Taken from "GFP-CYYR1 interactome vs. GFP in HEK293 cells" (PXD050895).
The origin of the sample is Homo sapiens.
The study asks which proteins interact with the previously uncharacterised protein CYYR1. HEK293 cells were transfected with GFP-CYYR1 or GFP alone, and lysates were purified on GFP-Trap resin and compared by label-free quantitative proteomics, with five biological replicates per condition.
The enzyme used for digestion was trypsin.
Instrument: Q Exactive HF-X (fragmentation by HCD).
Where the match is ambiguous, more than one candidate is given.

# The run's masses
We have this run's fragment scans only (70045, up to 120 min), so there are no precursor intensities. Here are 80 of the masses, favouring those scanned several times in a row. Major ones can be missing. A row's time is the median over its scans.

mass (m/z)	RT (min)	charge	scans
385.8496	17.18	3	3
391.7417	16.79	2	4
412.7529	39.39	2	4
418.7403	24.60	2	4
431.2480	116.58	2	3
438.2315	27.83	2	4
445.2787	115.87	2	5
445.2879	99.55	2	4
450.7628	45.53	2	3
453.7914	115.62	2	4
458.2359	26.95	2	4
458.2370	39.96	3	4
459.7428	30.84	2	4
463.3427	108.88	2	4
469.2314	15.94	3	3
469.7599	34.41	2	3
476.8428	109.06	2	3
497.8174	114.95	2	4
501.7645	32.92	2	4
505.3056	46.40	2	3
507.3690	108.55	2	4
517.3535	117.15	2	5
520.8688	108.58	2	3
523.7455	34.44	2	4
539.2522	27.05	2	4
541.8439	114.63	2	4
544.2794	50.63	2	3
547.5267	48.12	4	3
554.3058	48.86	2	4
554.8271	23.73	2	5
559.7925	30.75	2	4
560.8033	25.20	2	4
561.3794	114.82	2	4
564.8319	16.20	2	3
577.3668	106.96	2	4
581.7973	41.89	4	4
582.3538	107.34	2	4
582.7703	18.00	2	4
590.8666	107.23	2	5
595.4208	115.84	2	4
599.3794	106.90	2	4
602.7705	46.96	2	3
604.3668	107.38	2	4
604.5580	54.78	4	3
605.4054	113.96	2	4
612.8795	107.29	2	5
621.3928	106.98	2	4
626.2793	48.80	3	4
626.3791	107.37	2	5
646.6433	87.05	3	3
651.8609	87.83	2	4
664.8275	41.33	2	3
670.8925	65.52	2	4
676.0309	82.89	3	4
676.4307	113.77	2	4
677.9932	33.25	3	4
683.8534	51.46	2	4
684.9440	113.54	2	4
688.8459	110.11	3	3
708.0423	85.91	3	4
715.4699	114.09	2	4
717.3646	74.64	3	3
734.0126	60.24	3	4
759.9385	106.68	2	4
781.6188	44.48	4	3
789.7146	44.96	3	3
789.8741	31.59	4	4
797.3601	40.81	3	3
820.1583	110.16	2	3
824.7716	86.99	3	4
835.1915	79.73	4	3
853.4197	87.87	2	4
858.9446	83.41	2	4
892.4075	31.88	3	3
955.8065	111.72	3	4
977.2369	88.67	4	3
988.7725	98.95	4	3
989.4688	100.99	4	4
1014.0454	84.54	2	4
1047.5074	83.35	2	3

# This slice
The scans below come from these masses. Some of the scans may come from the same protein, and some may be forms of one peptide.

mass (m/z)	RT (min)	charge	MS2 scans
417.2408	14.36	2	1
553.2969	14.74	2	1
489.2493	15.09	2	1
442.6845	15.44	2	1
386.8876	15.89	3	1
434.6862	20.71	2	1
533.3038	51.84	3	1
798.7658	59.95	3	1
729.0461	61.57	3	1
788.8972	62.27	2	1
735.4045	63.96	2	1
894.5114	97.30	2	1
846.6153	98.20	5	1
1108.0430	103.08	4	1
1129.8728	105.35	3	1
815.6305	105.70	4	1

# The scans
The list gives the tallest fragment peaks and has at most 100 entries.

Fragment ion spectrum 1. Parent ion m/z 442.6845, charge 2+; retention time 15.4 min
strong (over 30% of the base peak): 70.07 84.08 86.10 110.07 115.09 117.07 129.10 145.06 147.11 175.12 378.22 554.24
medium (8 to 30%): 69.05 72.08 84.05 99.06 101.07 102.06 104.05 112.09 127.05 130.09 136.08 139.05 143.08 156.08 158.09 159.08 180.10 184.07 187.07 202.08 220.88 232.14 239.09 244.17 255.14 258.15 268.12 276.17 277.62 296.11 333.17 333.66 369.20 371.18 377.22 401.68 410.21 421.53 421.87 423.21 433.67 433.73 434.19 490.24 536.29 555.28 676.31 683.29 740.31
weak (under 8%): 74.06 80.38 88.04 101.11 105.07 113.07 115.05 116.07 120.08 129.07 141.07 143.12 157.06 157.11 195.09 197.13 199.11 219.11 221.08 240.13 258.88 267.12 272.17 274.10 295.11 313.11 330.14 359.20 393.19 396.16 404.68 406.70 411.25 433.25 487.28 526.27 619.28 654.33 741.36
Fragment matches:
- 175.12: y1 +R
- 276.17: y2 +T
- 423.21: y3 +M[Oxidation]
- 554.24: y4 +M
- 277.62: y4²⁺
- 683.29: y5 +E
- 740.31: y6 +G
- 145.06: b2 +GS
- 202.08: b3 +G
- 157.11: y1-H2O
- 158.09: y1-NH3
- 359.20: y3-CH4SO
- 490.24: y4-CH4SO
- 619.28: y5-CH4SO
- 676.31: y6-CH4SO
- 127.05: b2-H2O
- 184.07: b3-H2O
- 313.11: b4-H2O
- 117.07: a2
- 433.67: p-H2O²⁺
- 274.10: internal-SGE
- 74.06: imm(T)
- 84.05: imm(E-H2O)
- 102.06: imm(E)
- 104.05: imm(M)
- 112.09: imm(R-NH3)
Top hit: GSGEMM[Oxidation]TR (prob. 0.90); else GSGEM[Oxidation]MTR (prob. 0.10)

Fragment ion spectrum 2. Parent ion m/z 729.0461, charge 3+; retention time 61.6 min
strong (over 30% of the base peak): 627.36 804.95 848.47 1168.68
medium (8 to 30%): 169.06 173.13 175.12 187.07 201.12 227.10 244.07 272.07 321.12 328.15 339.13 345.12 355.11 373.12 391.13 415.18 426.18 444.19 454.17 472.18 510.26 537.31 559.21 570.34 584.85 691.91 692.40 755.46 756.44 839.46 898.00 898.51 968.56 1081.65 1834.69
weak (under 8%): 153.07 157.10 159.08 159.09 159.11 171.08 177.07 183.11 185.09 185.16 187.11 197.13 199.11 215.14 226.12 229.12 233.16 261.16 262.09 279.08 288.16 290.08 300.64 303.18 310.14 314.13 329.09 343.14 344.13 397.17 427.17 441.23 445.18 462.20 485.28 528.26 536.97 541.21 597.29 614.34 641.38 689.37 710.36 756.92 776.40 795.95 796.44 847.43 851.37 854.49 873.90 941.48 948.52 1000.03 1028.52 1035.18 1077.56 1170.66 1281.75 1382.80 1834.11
Fragment matches:
- 175.12: y1 +R
- 303.18: y2 +Q
- 570.34: y5 +PGL
- 627.36: y6 +G
- 755.46: y7 +K
- 968.56: y9 +NV
- 1081.65: y10 +L
- 1168.68: y11 +S
- 584.85: y11²⁺
- 1281.75: y12 +I
- 641.38: y12²⁺
- 1382.80: y13 +T
- 691.91: y13²⁺
- 756.44: y14²⁺ +E
- 804.95: y15²⁺ +P
- 848.47: y16²⁺ +S
- 898.00: y17²⁺ +V
- 948.52: y18²⁺ +T
- 1000.03: y19²⁺ +C
- 187.07: b2 +EG
- 290.08: b3 +C
- 391.13: b4 +T
- 795.95: y15-H2O²⁺
- 796.44: y15-NH3²⁺
- 839.46: y16-H2O²⁺
- 169.06: b2-H2O
- 272.07: b3-H2O
- 373.12: b4-H2O
- 472.18: b5-H2O
- 559.21: b6-H2O
- 159.08: a2
- 262.09: a3
- 157.10: internal-SP-CO
- 159.11: internal-VS-CO
- 173.13: internal-TV-CO
- 183.11: internal-TV-H2O
- 185.09: internal-SP
- 187.11: internal-VS
- 197.13: internal-TI-H2O
- 199.11: internal-PE-CO
- 201.12: internal-TV
- 215.14: internal-TI
- 227.10: internal-PE
- 288.16: internal-TVS
- 310.14: internal-PET-H2O
- 328.15: internal-PET
- 415.18: internal-SPET
- 441.23: internal-PETI
- 528.26: internal-PETIS
- 898.51: y17²⁺ 13C
Top hit: EGCTVSPETISLNVKGPGLQR (prob. 0.99)

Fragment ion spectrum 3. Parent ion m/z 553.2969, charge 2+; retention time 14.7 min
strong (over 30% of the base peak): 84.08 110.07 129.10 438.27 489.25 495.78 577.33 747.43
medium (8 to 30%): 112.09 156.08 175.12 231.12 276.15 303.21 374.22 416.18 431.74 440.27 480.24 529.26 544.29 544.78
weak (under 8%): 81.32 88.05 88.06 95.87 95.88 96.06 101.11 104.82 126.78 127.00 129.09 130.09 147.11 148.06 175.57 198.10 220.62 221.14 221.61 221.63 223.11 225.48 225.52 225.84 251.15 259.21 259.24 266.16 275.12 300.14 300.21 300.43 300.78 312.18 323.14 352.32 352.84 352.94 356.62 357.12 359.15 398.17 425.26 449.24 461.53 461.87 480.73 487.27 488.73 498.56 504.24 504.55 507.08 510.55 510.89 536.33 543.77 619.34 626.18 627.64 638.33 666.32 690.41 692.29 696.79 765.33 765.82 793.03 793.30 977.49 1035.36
Fragment matches:
- 147.11: y1 +K
- 303.21: y2 +R
- 440.27: y3 +H
- 577.33: y4 +H
- 690.41: y5 +I
- 747.43: y6 +G
- 374.22: y6²⁺
- 438.27: y7²⁺ +K
- 495.78: y8²⁺ +D
- 359.15: b3 +DDK
- 416.18: b4 +G
- 529.26: b5 +I
- 666.32: b6 +H
- 480.24: b8²⁺ +HR
- 129.10: y1-H2O
- 130.09: y1-NH3
- 487.27: y8-NH3²⁺
- 398.17: b4-H2O
- 638.33: a6
- 544.29: p-H2O²⁺
- 544.78: p-NH3²⁺
- 251.15: internal-IH
- 275.12: internal-HH
- 84.08: imm(K-NH3)
- 101.11: imm(K)
- 110.07: imm(H)
- 112.09: imm(R-NH3)
Top hit: DDKGIHHRK (prob. 0.99)

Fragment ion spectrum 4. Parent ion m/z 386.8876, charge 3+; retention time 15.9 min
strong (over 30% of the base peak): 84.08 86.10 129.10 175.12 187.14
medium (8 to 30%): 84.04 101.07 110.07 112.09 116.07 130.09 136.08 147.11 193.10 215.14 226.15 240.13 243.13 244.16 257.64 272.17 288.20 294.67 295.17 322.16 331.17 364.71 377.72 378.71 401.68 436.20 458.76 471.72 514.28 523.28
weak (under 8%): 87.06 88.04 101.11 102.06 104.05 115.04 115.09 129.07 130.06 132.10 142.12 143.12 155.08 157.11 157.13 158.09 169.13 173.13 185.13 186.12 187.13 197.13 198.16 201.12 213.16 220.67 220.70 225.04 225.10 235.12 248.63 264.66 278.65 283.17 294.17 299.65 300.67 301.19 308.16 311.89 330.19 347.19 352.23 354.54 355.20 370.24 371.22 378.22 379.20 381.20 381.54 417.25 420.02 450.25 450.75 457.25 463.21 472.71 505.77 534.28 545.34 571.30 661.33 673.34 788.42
Fragment matches:
- 175.12: y1 +R
- 288.20: y2 +L
- 417.25: y3 +E
- 545.34: y4 +K
- 330.19: y5²⁺ +N
- 788.42: y6 +E
- 458.76: y7²⁺ +K
- 523.28: y8²⁺ +E
- 243.13: b2 +LE
- 157.11: y1-H2O
- 158.09: y1-NH3
- 264.66: y4-NH3²⁺
- 450.25: y7-NH3²⁺
- 514.28: y8-H2O²⁺
- 215.14: a2
- 84.04: imm(E-H2O)
- 84.08: imm(K-NH3)
- 86.10: imm(L/I)
- 87.06: imm(N)
- 101.11: imm(K)
- 102.06: imm(E)
- 112.09: imm(R-NH3)
- 450.75: y7-NH3²⁺ 13C
Top hit: LEKENKELR (prob. 0.99)

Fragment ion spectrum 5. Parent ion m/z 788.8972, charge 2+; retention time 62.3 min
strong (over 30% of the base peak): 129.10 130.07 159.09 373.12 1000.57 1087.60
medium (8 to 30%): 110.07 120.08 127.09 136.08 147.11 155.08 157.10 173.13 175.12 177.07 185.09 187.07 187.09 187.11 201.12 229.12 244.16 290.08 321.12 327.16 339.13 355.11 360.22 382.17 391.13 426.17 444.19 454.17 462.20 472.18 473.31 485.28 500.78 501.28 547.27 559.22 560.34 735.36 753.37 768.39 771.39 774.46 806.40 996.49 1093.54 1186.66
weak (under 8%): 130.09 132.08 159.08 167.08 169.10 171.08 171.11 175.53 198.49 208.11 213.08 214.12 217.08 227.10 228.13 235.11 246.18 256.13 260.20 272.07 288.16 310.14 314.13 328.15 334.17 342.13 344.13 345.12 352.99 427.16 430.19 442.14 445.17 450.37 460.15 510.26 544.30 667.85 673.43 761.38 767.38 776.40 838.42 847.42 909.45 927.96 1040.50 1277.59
Compared with scan 2, this peptide measures about 608.34 Da lighter. Recurring here: scan 2's b2, b3 and b4. Moved by the same mass: that scan's y9 to 360.22 (y3 here), y10 to 473.31 (y4 here), y11 to 560.34 (y5 here), y12 to 673.43 (y6 here), y13 to 774.46 (y7 here).
Fragment matches:
- 147.11: y1 +K
- 246.18: y2 +V
- 360.22: y3 +N
- 473.31: y4 +L
- 560.34: y5 +S
- 673.43: y6 +I
- 774.46: y7 +T
- 1000.57: y9 +PE
- 500.78: y9²⁺
- 1087.60: y10 +S
- 544.30: y10²⁺
- 1186.66: y11 +V
- 187.07: b2 +EG
- 290.08: b3 +C
- 391.13: b4 +T
- 129.10: y1-H2O
- 130.09: y1-NH3
- 272.07: b3-H2O
- 373.12: b4-H2O
- 472.18: b5-H2O
- 559.22: b6-H2O
- 159.08: a2
- 288.16: internal-TVS
- 314.13: internal-SPE
Top hit: EGCTVSPETISLNVK (prob. 0.99)

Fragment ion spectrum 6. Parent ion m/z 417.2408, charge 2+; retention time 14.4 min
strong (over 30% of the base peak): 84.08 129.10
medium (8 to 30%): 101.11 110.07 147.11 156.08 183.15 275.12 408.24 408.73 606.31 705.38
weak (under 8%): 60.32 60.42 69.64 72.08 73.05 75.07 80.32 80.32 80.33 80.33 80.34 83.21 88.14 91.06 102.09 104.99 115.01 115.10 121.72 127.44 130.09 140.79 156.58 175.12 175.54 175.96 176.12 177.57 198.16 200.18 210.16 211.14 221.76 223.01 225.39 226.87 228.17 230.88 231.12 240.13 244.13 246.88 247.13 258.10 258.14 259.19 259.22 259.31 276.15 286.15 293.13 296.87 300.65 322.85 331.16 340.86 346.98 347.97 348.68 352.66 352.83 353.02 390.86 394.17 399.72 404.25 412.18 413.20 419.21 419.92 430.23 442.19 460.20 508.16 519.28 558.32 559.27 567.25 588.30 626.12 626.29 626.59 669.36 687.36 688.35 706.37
Fragment matches:
- 147.11: y1 +K
- 276.15: y2 +E
- 404.25: y3 +K
- 519.28: y4 +D
- 606.31: y5 +S
- 705.38: y6 +V
- 228.17: b2 +KV
- 430.23: b4 +SD
- 558.32: b5 +K
- 687.36: b6 +E
- 129.10: y1-H2O
- 130.09: y1-NH3
- 258.14: y2-H2O
- 588.30: y5-H2O
- 688.35: y6-NH3
- 210.16: b2-H2O
- 211.14: b2-NH3
- 413.20: b4-NH3
- 669.36: b6-H2O
- 101.11: a1
- 200.18: a2
- 408.24: p-H2O²⁺
- 408.73: p-NH3²⁺
- 460.20: internal-SDKE
- 72.08: imm(V)
- 84.08: imm(K-NH3)
Top hit: KVSDKEK (prob. 0.99)

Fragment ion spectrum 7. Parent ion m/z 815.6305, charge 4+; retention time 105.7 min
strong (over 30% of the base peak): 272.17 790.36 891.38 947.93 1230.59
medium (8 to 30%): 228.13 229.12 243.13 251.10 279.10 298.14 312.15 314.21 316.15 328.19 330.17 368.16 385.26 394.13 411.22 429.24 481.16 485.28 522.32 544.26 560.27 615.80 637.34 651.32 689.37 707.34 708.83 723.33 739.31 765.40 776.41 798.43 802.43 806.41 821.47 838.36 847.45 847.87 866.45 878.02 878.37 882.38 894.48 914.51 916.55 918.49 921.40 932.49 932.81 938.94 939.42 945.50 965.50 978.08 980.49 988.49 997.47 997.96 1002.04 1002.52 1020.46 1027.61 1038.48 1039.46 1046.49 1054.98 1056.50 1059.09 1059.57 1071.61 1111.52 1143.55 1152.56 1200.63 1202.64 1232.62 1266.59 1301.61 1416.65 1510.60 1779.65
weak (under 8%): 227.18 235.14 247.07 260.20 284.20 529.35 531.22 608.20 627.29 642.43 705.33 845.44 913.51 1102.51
Fragment matches:
- 272.17: y2 +PR
- 385.26: y3 +L
- 522.32: y4 +H
- 637.34: y5 +D
- 765.40: y6 +Q
- 866.45: y7 +T
- 980.49: y8 +N
- 1143.55: y9 +Y
- 1230.59: y10 +S
- 615.80: y10²⁺
- 1301.61: y11 +A
- 651.32: y11²⁺
- 1416.65: y12 +D
- 708.83: y12²⁺
- 790.36: y13²⁺ +Y
- 847.87: y14²⁺ +D
- 891.38: y15²⁺ +S
- 947.93: y16²⁺ +L
- 997.47: y17²⁺ +V
- 1054.98: y18²⁺ +D
- 1111.52: y19²⁺ +L
- 1020.46: y26³⁺
- 314.21: b3 +SLI
- 429.24: b4 +D
- 560.27: b5 +M
- 723.33: b6 +Y
- 939.42: b8 +SE
- 1038.48: b9 +V
- 1266.59: b11 +LD
- 882.38: y15-H2O²⁺
- 938.94: y16-H2O²⁺
- 1102.51: y19-H2O²⁺
- 1152.56: y20-NH3²⁺
- 411.22: b4-H2O
- 705.33: b6-H2O
- 921.40: b8-H2O
- 227.18: internal-LI
- 229.12: internal-ID
- 247.07: internal-DM
- 251.10: internal-YS
- 279.10: internal-DY
- 298.14: internal-SEV-H2O
- 316.15: internal-SEV
- 328.19: internal-VLD
- 394.13: internal-DYD
- 481.16: internal-SDYD
Top hit: SLIDMYSEVLDVLSDYDASYNTQDHLPR (prob. 0.99)

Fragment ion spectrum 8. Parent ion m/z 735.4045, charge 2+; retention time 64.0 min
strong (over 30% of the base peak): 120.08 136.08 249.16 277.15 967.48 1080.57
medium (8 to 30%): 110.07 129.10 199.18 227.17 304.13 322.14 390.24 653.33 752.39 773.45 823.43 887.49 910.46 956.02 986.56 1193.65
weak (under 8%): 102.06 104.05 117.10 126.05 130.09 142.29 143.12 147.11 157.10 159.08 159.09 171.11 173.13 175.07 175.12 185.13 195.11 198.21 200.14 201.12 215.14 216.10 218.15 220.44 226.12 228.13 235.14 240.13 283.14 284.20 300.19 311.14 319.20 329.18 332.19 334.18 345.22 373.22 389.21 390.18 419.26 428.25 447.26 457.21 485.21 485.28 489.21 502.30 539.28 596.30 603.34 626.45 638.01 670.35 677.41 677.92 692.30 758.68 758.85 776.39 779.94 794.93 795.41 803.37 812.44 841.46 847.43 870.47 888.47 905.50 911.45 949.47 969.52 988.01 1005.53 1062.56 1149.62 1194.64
Fragment matches:
- 147.11: y1 +K
- 218.15: y2 +A
- 319.20: y3 +T
- 539.28: y5 +GY
- 596.30: y6 +G
- 653.33: y7 +G
- 752.39: y8 +V
- 823.43: y9 +A
- 910.46: y10 +S
- 967.48: y11 +G
- 1080.57: y12 +L
- 1193.65: y13 +I
- 277.15: b2 +YL
- 390.24: b3 +I
- 129.10: y1-H2O
- 130.09: y1-NH3
- 200.14: y2-H2O
- 201.12: y2-NH3
- 949.47: y11-H2O
- 1062.56: y12-H2O
- 249.16: a2
- 143.12: internal-LG-CO
- 157.10: internal-VG
- 159.08: internal-SA
- 171.11: internal-LG
- 199.18: internal-LI-CO
- 216.10: internal-GSA
- 227.17: internal-LI
- 228.13: internal-AVG
- 284.20: internal-ILG
- 304.13: internal-GYT-H2O
- 322.14: internal-GYT
- 329.18: internal-LGSA
- 136.08: imm(Y)
Top hit: YLILGSAVGGGYTAK (prob. 0.99)

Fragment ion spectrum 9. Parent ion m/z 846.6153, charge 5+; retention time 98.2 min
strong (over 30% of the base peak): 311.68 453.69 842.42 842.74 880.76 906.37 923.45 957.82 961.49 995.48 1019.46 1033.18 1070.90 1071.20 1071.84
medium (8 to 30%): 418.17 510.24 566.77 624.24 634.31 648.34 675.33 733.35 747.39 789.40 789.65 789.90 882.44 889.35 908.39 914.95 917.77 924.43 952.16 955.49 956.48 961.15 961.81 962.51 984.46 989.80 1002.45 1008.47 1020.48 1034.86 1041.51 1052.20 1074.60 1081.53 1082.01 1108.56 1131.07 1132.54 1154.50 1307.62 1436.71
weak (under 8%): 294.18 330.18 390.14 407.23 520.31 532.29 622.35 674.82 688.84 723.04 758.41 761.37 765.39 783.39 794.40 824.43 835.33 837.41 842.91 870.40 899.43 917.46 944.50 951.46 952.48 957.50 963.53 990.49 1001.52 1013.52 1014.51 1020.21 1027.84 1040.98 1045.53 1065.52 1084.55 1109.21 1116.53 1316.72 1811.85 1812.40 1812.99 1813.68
Fragment matches:
- 622.35: y5
- 311.68: y5²⁺
- 648.34: y11²⁺
- 723.04: y19³⁺
- 761.37: y20³⁺ +D
- 794.40: y21³⁺ +V
- 842.42: y23³⁺ +GS
- 880.76: y24³⁺ +D
- 923.45: y25³⁺ +Q
- 961.15: y26³⁺ +I
- 995.48: y27³⁺ +C
- 1033.18: y28³⁺ +L
- 1108.56: y30³⁺ +II
- 624.24: b5
- 835.33: b7 +PN
- 906.37: b8 +A
- 1019.46: b9 +I
- 1132.54: b10 +I
- 889.35: b8-NH3
- 1002.45: b9-NH3
- 330.18: internal-ILC
- 390.14: internal-M[Oxidation]QN
- 961.49: y26³⁺ 13C
Top hit: AYM[Oxidation]QNPNAIILCIQDGSVDAERSIVTDLVSQMDPHGRR (prob. 0.90)

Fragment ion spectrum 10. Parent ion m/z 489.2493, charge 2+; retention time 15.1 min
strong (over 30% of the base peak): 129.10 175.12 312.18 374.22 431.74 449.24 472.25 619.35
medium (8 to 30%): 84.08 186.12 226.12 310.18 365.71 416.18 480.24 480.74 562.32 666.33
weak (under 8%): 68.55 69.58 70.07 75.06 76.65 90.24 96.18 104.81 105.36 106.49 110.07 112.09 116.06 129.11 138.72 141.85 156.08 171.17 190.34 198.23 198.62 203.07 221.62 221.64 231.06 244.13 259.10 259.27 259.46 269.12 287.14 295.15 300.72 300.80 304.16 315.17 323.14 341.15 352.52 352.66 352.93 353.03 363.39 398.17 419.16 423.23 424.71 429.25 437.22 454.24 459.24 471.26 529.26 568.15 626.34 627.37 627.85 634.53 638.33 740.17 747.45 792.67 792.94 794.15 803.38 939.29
Compared with scan 3, this peptide measures about 128.10 Da lighter. Shared peaks include scan 3's b4, b5 and b6. Moved by the same mass: scan 3's b3 to 231.06 (b2 here), y2 to 175.12 (y1 here), y3 to 312.18 (y2 here), y4 to 449.24 (y3 here), y5 to 562.32 (y4 here).
Fragment matches:
- 175.12: y1 +R
- 312.18: y2 +H
- 449.24: y3 +H
- 562.32: y4 +I
- 619.35: y5 +G
- 310.18: y5²⁺
- 374.22: y6²⁺ +K
- 431.74: y7²⁺ +D
- 231.06: b2 +DD
- 416.18: b4 +KG
- 529.26: b5 +I
- 666.33: b6 +H
- 803.38: b7 +H
- 295.15: y2-NH3
- 365.71: y6-NH3²⁺
- 423.23: y7-NH3²⁺
- 341.15: b3-H2O
- 398.17: b4-H2O
- 203.07: a2
- 638.33: a6
- 480.24: p-H2O²⁺
- 480.74: p-NH3²⁺
- 186.12: internal-KG
- 244.13: internal-DK
- 84.08: imm(K-NH3)
- 110.07: imm(H)
- 112.09: imm(R-NH3)
- 129.11: imm(R)
Top hit: DDKGIHHR (prob. 0.99)

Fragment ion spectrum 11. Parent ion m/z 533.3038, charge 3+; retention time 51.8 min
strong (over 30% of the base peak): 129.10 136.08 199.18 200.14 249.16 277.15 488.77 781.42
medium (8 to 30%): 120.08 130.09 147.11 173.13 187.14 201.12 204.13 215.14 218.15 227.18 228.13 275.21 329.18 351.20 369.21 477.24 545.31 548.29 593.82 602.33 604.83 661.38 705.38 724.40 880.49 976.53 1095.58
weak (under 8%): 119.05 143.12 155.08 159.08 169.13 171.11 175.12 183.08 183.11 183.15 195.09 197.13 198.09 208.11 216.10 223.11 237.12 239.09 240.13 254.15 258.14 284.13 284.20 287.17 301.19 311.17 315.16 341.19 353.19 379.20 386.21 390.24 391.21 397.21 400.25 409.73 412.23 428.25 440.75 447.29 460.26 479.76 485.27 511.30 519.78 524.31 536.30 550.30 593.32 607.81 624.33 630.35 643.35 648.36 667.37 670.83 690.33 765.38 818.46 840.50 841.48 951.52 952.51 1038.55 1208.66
Compared with scan 8, the neutral mass is about 128.10 Da heavier. The peaks in common include that scan's b2, b3 and y1. Shifted by that mass: that scan's y3 to 447.29 (y4 here), y5 to 667.37 (y6 here), y6 to 724.40 (y7 here), y7 to 781.42 (y8 here), y8 to 880.49 (y9 here).
Fragment matches:
- 147.11: y1 +K
- 275.21: y2 +K
- 447.29: y4 +TA
- 667.37: y6 +GY
- 724.40: y7 +G
- 781.42: y8 +G
- 391.21: y8²⁺
- 880.49: y9 +V
- 440.75: y9²⁺
- 951.52: y10 +A
- 1038.55: y11 +S
- 519.78: y11²⁺
- 1095.58: y12 +G
- 548.29: y12²⁺
- 1208.66: y13 +L
- 604.83: y13²⁺
- 661.38: y14²⁺ +I
- 277.15: b2 +YL
- 390.24: b3 +I
- 129.10: y1-H2O
- 130.09: y1-NH3
- 593.32: y5-NH3
- 249.16: a2
- 198.09: internal-GSA-H2O
- 216.10: internal-GSA
- 228.13: internal-AVG
- 240.13: internal-LGS-H2O
- 258.14: internal-LGS
- 284.20: internal-ILG
- 301.19: internal-TAK
- 315.16: internal-GSAV
- 329.18: internal-LGSA
- 136.08: imm(Y)
Top hit: YLILGSAVGGGYTAKK (prob. 0.99)

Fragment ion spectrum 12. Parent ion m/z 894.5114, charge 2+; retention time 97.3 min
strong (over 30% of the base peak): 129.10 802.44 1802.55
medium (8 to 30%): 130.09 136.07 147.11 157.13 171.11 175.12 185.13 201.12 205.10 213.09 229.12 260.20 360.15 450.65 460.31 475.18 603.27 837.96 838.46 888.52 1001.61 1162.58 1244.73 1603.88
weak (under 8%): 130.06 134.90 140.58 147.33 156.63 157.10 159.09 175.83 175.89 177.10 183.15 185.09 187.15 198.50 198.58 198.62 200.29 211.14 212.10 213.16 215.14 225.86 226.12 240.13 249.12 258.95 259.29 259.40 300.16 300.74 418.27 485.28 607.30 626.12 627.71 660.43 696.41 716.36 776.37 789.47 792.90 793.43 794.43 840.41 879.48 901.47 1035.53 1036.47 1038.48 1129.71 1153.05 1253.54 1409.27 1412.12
Fragment matches:
- 147.11: y1 +K
- 260.20: y2 +L
- 460.31: y4 +SL
- 660.43: y6 +SL
- 789.47: y7 +E
- 888.52: y8 +V
- 1001.61: y9 +I
- 1129.71: y10 +K
- 1244.73: y11 +D
- 696.41: y12²⁺ +F
- 1603.88: y14 +PD
- 802.44: y14²⁺
- 837.96: y15²⁺ +A
- 185.13: b2 +LA
- 129.10: y1-H2O
- 130.09: y1-NH3
- 793.43: y14-H2O²⁺
- 157.13: a2
- 360.15: internal-PDF
- 475.18: internal-PDFD
- 603.27: internal-PDFDK
- 716.36: internal-PDFDKI
- 838.46: y15²⁺ 13C
Top hit: LAPDFDKIVESLSLLK (prob. 0.99)

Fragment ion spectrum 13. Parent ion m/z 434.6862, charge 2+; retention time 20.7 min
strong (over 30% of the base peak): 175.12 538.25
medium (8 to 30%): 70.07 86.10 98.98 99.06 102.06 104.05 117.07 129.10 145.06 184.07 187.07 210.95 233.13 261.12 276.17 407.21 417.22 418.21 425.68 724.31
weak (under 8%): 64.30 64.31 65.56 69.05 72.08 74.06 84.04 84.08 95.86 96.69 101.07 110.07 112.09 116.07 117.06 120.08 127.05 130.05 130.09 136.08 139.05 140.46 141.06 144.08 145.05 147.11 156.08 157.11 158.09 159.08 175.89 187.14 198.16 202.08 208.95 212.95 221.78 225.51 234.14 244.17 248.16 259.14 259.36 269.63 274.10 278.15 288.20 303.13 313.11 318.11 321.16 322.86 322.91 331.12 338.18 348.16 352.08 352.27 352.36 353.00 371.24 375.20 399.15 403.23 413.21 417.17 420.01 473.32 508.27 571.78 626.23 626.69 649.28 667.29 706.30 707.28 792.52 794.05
Against scan 1, this peptide measures about 16.00 Da lighter. The peaks in common include that scan's b2, b3, y1 and y2. Shifted by that mass, divided by the ion's charge: scan 1's y3 to 407.21, y4 to 538.25, y4²⁺ to 269.63, y5 to 667.29, y6 to 724.31.
Fragment matches:
- 175.12: y1 +R
- 276.17: y2 +T
- 407.21: y3 +M
- 538.25: y4 +M
- 269.63: y4²⁺
- 667.29: y5 +E
- 724.31: y6 +G
- 145.06: b2 +GS
- 202.08: b3 +G
- 331.12: b4 +E
- 157.11: y1-H2O
- 158.09: y1-NH3
- 259.14: y2-NH3
- 649.28: y5-H2O
- 706.30: y6-H2O
- 707.28: y6-NH3
- 127.05: b2-H2O
- 184.07: b3-H2O
- 313.11: b4-H2O
- 117.07: a2
- 303.13: a4
- 425.68: p-H2O²⁺
- 159.08: internal-GE-CO
- 187.07: internal-GE
- 274.10: internal-SGE
- 318.11: internal-GEM
- 74.06: imm(T)
- 84.04: imm(E-H2O)
- 102.06: imm(E)
- 104.05: imm(M)
- 112.09: imm(R-NH3)
Top hit: GSGEMMTR (prob. 0.99)

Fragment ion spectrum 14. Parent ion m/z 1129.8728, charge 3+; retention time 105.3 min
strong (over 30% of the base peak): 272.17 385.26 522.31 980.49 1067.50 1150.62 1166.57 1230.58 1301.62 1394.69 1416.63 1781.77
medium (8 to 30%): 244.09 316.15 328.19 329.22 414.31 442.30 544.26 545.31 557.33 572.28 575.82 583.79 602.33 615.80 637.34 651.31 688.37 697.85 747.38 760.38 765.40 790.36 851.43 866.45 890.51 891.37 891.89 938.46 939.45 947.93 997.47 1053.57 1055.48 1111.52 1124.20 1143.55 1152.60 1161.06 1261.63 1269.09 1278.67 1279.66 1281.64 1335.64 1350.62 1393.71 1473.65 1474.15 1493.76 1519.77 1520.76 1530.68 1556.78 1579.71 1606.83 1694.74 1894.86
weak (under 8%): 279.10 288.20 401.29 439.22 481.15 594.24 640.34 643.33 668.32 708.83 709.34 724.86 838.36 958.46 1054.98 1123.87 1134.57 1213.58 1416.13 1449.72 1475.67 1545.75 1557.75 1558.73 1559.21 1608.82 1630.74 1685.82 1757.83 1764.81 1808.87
Compared with scan 7, this peptide measures about 128.10 Da heavier. Recurring here: that scan's y11²⁺, y12, y12²⁺, y13²⁺, y16²⁺, y17²⁺, y18²⁺ and y19²⁺. Moved by the same mass: that scan's b3 to 442.30 (b4 here), b4 to 557.33 (b5 here), b5 to 688.37 (b6 here), b6 to 851.43 (b7 here), b8 to 1067.50 (b9 here).
Fragment matches:
- 272.17: y2 +PR
- 385.26: y3 +L
- 522.31: y4 +H
- 637.34: y5 +D
- 765.40: y6 +Q
- 866.45: y7 +T
- 980.49: y8 +N
- 1143.55: y9 +Y
- 572.28: y9²⁺
- 1230.58: y10 +S
- 615.80: y10²⁺
- 1301.62: y11 +A
- 651.31: y11²⁺
- 1416.63: y12 +D
- 708.83: y12²⁺
- 1579.71: y13 +Y
- 790.36: y13²⁺
- 1694.74: y14 +D
- 1781.77: y15 +S
- 1894.86: y16 +L
- 947.93: y16²⁺
- 997.47: y17²⁺ +V
- 1054.98: y18²⁺ +D
- 1111.52: y19²⁺ +L
- 1161.06: y20²⁺ +V
- 1269.09: y22²⁺ +SE
- 1350.62: y23²⁺ +Y
- 1416.13: y24²⁺ +M
- 1473.65: y25²⁺ +D
- 329.22: b3 +KSL
- 442.30: b4 +I
- 557.33: b5 +D
- 688.37: b6 +M
- 851.43: b7 +Y
- 938.46: b8 +S
- 1067.50: b9 +E
- 1166.57: b10 +V
- 583.79: b10²⁺
- 1279.66: b11 +L
- 640.34: b11²⁺
- 1394.69: b12 +D
- 697.85: b12²⁺
- 1493.76: b13 +V
- 747.38: b13²⁺
- 1606.83: b14 +L
- 1808.87: b16 +SD
- 1558.73: b27²⁺
- 1261.63: b11-H2O
- 414.31: a4
- 1123.87: p-H2O³⁺
- 1124.20: p-NH3³⁺
- 244.09: internal-QD
- 279.10: internal-DY
- 316.15: internal-SEV
- 328.19: internal-VLD
- 481.15: internal-SDYD
- 709.34: y12²⁺ 13C
- 1055.48: y18²⁺ 13C
- 1474.15: y25²⁺ 13C
Top hit: KSLIDMYSEVLDVLSDYDASYNTQDHLPR (prob. 0.99)

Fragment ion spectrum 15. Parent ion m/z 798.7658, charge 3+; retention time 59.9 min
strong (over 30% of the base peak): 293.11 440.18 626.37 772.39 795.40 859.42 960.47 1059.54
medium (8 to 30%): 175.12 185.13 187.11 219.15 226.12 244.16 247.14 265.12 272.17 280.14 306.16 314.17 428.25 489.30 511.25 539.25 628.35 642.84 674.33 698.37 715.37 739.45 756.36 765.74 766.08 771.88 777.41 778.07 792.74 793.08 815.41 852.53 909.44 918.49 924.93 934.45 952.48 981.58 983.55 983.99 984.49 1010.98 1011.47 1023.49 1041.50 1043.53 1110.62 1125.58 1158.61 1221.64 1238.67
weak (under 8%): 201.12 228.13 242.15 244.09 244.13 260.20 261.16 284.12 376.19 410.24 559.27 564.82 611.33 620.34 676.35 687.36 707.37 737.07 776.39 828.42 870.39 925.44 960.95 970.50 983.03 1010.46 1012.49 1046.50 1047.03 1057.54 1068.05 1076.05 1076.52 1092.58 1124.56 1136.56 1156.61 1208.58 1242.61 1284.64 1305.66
Fragment matches:
- 260.20: y2 +LK
- 489.30: y4 +TQ
- 626.37: y5 +H
- 739.45: y6 +L
- 852.53: y7 +L
- 981.58: y8 +E
- 1110.62: y9 +E
- 1238.67: y10 +Q
- 983.03: y16²⁺
- 765.74: y19³⁺ +SDK
- 187.11: b2 +VS
- 559.27: b5 +DKE
- 280.14: b5²⁺
- 687.36: b6 +K
- 1043.53: b9 +IDQ
- 1156.61: b10 +L
- 642.84: b11²⁺ +Q
- 707.37: b12²⁺ +E
- 771.88: b13²⁺ +E
- 828.42: b14²⁺ +L
- 1068.05: b18²⁺
- 1092.58: y9-H2O
- 1221.64: y10-NH3
- 611.33: y10-NH3²⁺
- 284.12: b3-H2O
- 698.37: b12-H2O²⁺
- 1059.54: b18-NH3²⁺
- 793.08: p-NH3³⁺
- 766.08: y19³⁺ 13C
Top hit: VSDKEKIDQLQEELLHTQLK (prob. 0.99)

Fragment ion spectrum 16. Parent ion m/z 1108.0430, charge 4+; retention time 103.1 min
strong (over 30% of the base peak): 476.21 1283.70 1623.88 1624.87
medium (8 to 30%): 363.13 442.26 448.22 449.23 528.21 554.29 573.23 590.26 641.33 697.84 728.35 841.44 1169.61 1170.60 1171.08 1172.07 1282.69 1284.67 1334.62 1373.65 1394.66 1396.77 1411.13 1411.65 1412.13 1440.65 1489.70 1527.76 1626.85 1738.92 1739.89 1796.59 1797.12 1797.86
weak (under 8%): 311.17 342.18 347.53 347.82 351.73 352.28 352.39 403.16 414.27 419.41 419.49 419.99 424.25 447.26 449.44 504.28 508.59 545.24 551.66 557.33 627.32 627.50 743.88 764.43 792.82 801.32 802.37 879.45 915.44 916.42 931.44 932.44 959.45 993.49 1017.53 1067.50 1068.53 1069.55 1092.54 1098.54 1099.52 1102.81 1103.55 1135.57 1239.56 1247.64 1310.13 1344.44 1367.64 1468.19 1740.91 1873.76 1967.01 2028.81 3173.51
Fragment matches:
- 1135.57: y21²⁺
- 1171.08: y22²⁺ +A
- 1310.13: y24²⁺ +YD
- 1367.64: y25²⁺ +D
- 557.33: b5
- 1067.50: b9
- 1394.66: b12 +VLD
- 697.84: b12²⁺
Top hit: KSLIDMYSEVLDVLSDYDASYNTQDHLPRVVVVGDQSAGK via the M+2 peak (prob. 0.25); else KSLIDMYSEVLDVLSDYDASYN[Deamidated]TQDHLPRVVVVGDQSAGK via the M+1 peak (prob. 0.25); else KSLIDMYSEVLDVLSDYDASYNTQ[Deamidated]DHLPRVVVVGDQSAGK via the M+1 peak (prob. 0.05); else KSLIDMYSEVLDVLSDYDASYNTQDHLPRVVVVGDQ[Deamidated]SAGK via the M+1 peak (prob. 0.05)

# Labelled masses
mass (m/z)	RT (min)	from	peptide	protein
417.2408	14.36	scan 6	KVSDKEK	OPA1 (or a close relative)
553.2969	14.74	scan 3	DDKGIHHRK	OPA1
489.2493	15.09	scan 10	DDKGIHHR	OPA1
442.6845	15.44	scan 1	GSGEMM[Oxidation]TR (site uncertain)	OPA1
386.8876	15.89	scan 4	LEKENKELR	OPA1
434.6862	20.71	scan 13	GSGEMMTR	OPA1
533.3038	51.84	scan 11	YLILGSAVGGGYTAKK	OPA1
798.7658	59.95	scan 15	VSDKEKIDQLQEELLHTQLK	OPA1
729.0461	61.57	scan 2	EGCTVSPETISLNVKGPGLQR	OPA1
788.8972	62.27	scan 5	EGCTVSPETISLNVK	OPA1
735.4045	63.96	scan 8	YLILGSAVGGGYTAK	OPA1
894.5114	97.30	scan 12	LAPDFDKIVESLSLLK	OPA1
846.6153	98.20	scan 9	AYM[Oxidation]QNPNAIILCIQDGSVDAERSIVTDLVSQMDPHGRR	OPA1
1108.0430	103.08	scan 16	KSLIDMYSEVLDVLSDYDASYNTQDHLPRVVVVGDQSAGK via the M+2 peak (only a guess)	OPA1, if the peptide is right
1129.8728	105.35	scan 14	KSLIDMYSEVLDVLSDYDASYNTQDHLPR	OPA1
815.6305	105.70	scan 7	SLIDMYSEVLDVLSDYDASYNTQDHLPR	OPA1

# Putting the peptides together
- Scans 1, 2, 3, 4, 5, 6, 7, 8, 9, 10, 11, 12, 13, 14 and 15: 14 peptides of Dynamin-like GTPase OPA1, mitochondrial (OPA1, O60313). These scans cover residues 102-117, 165-180, 208-228, 236-244, 251-259, 262-290, 317-324, 373-393 and 424-461 of its 960 residues. 1 of the peptides could also come from a close relative. Scan 16 may belong here too.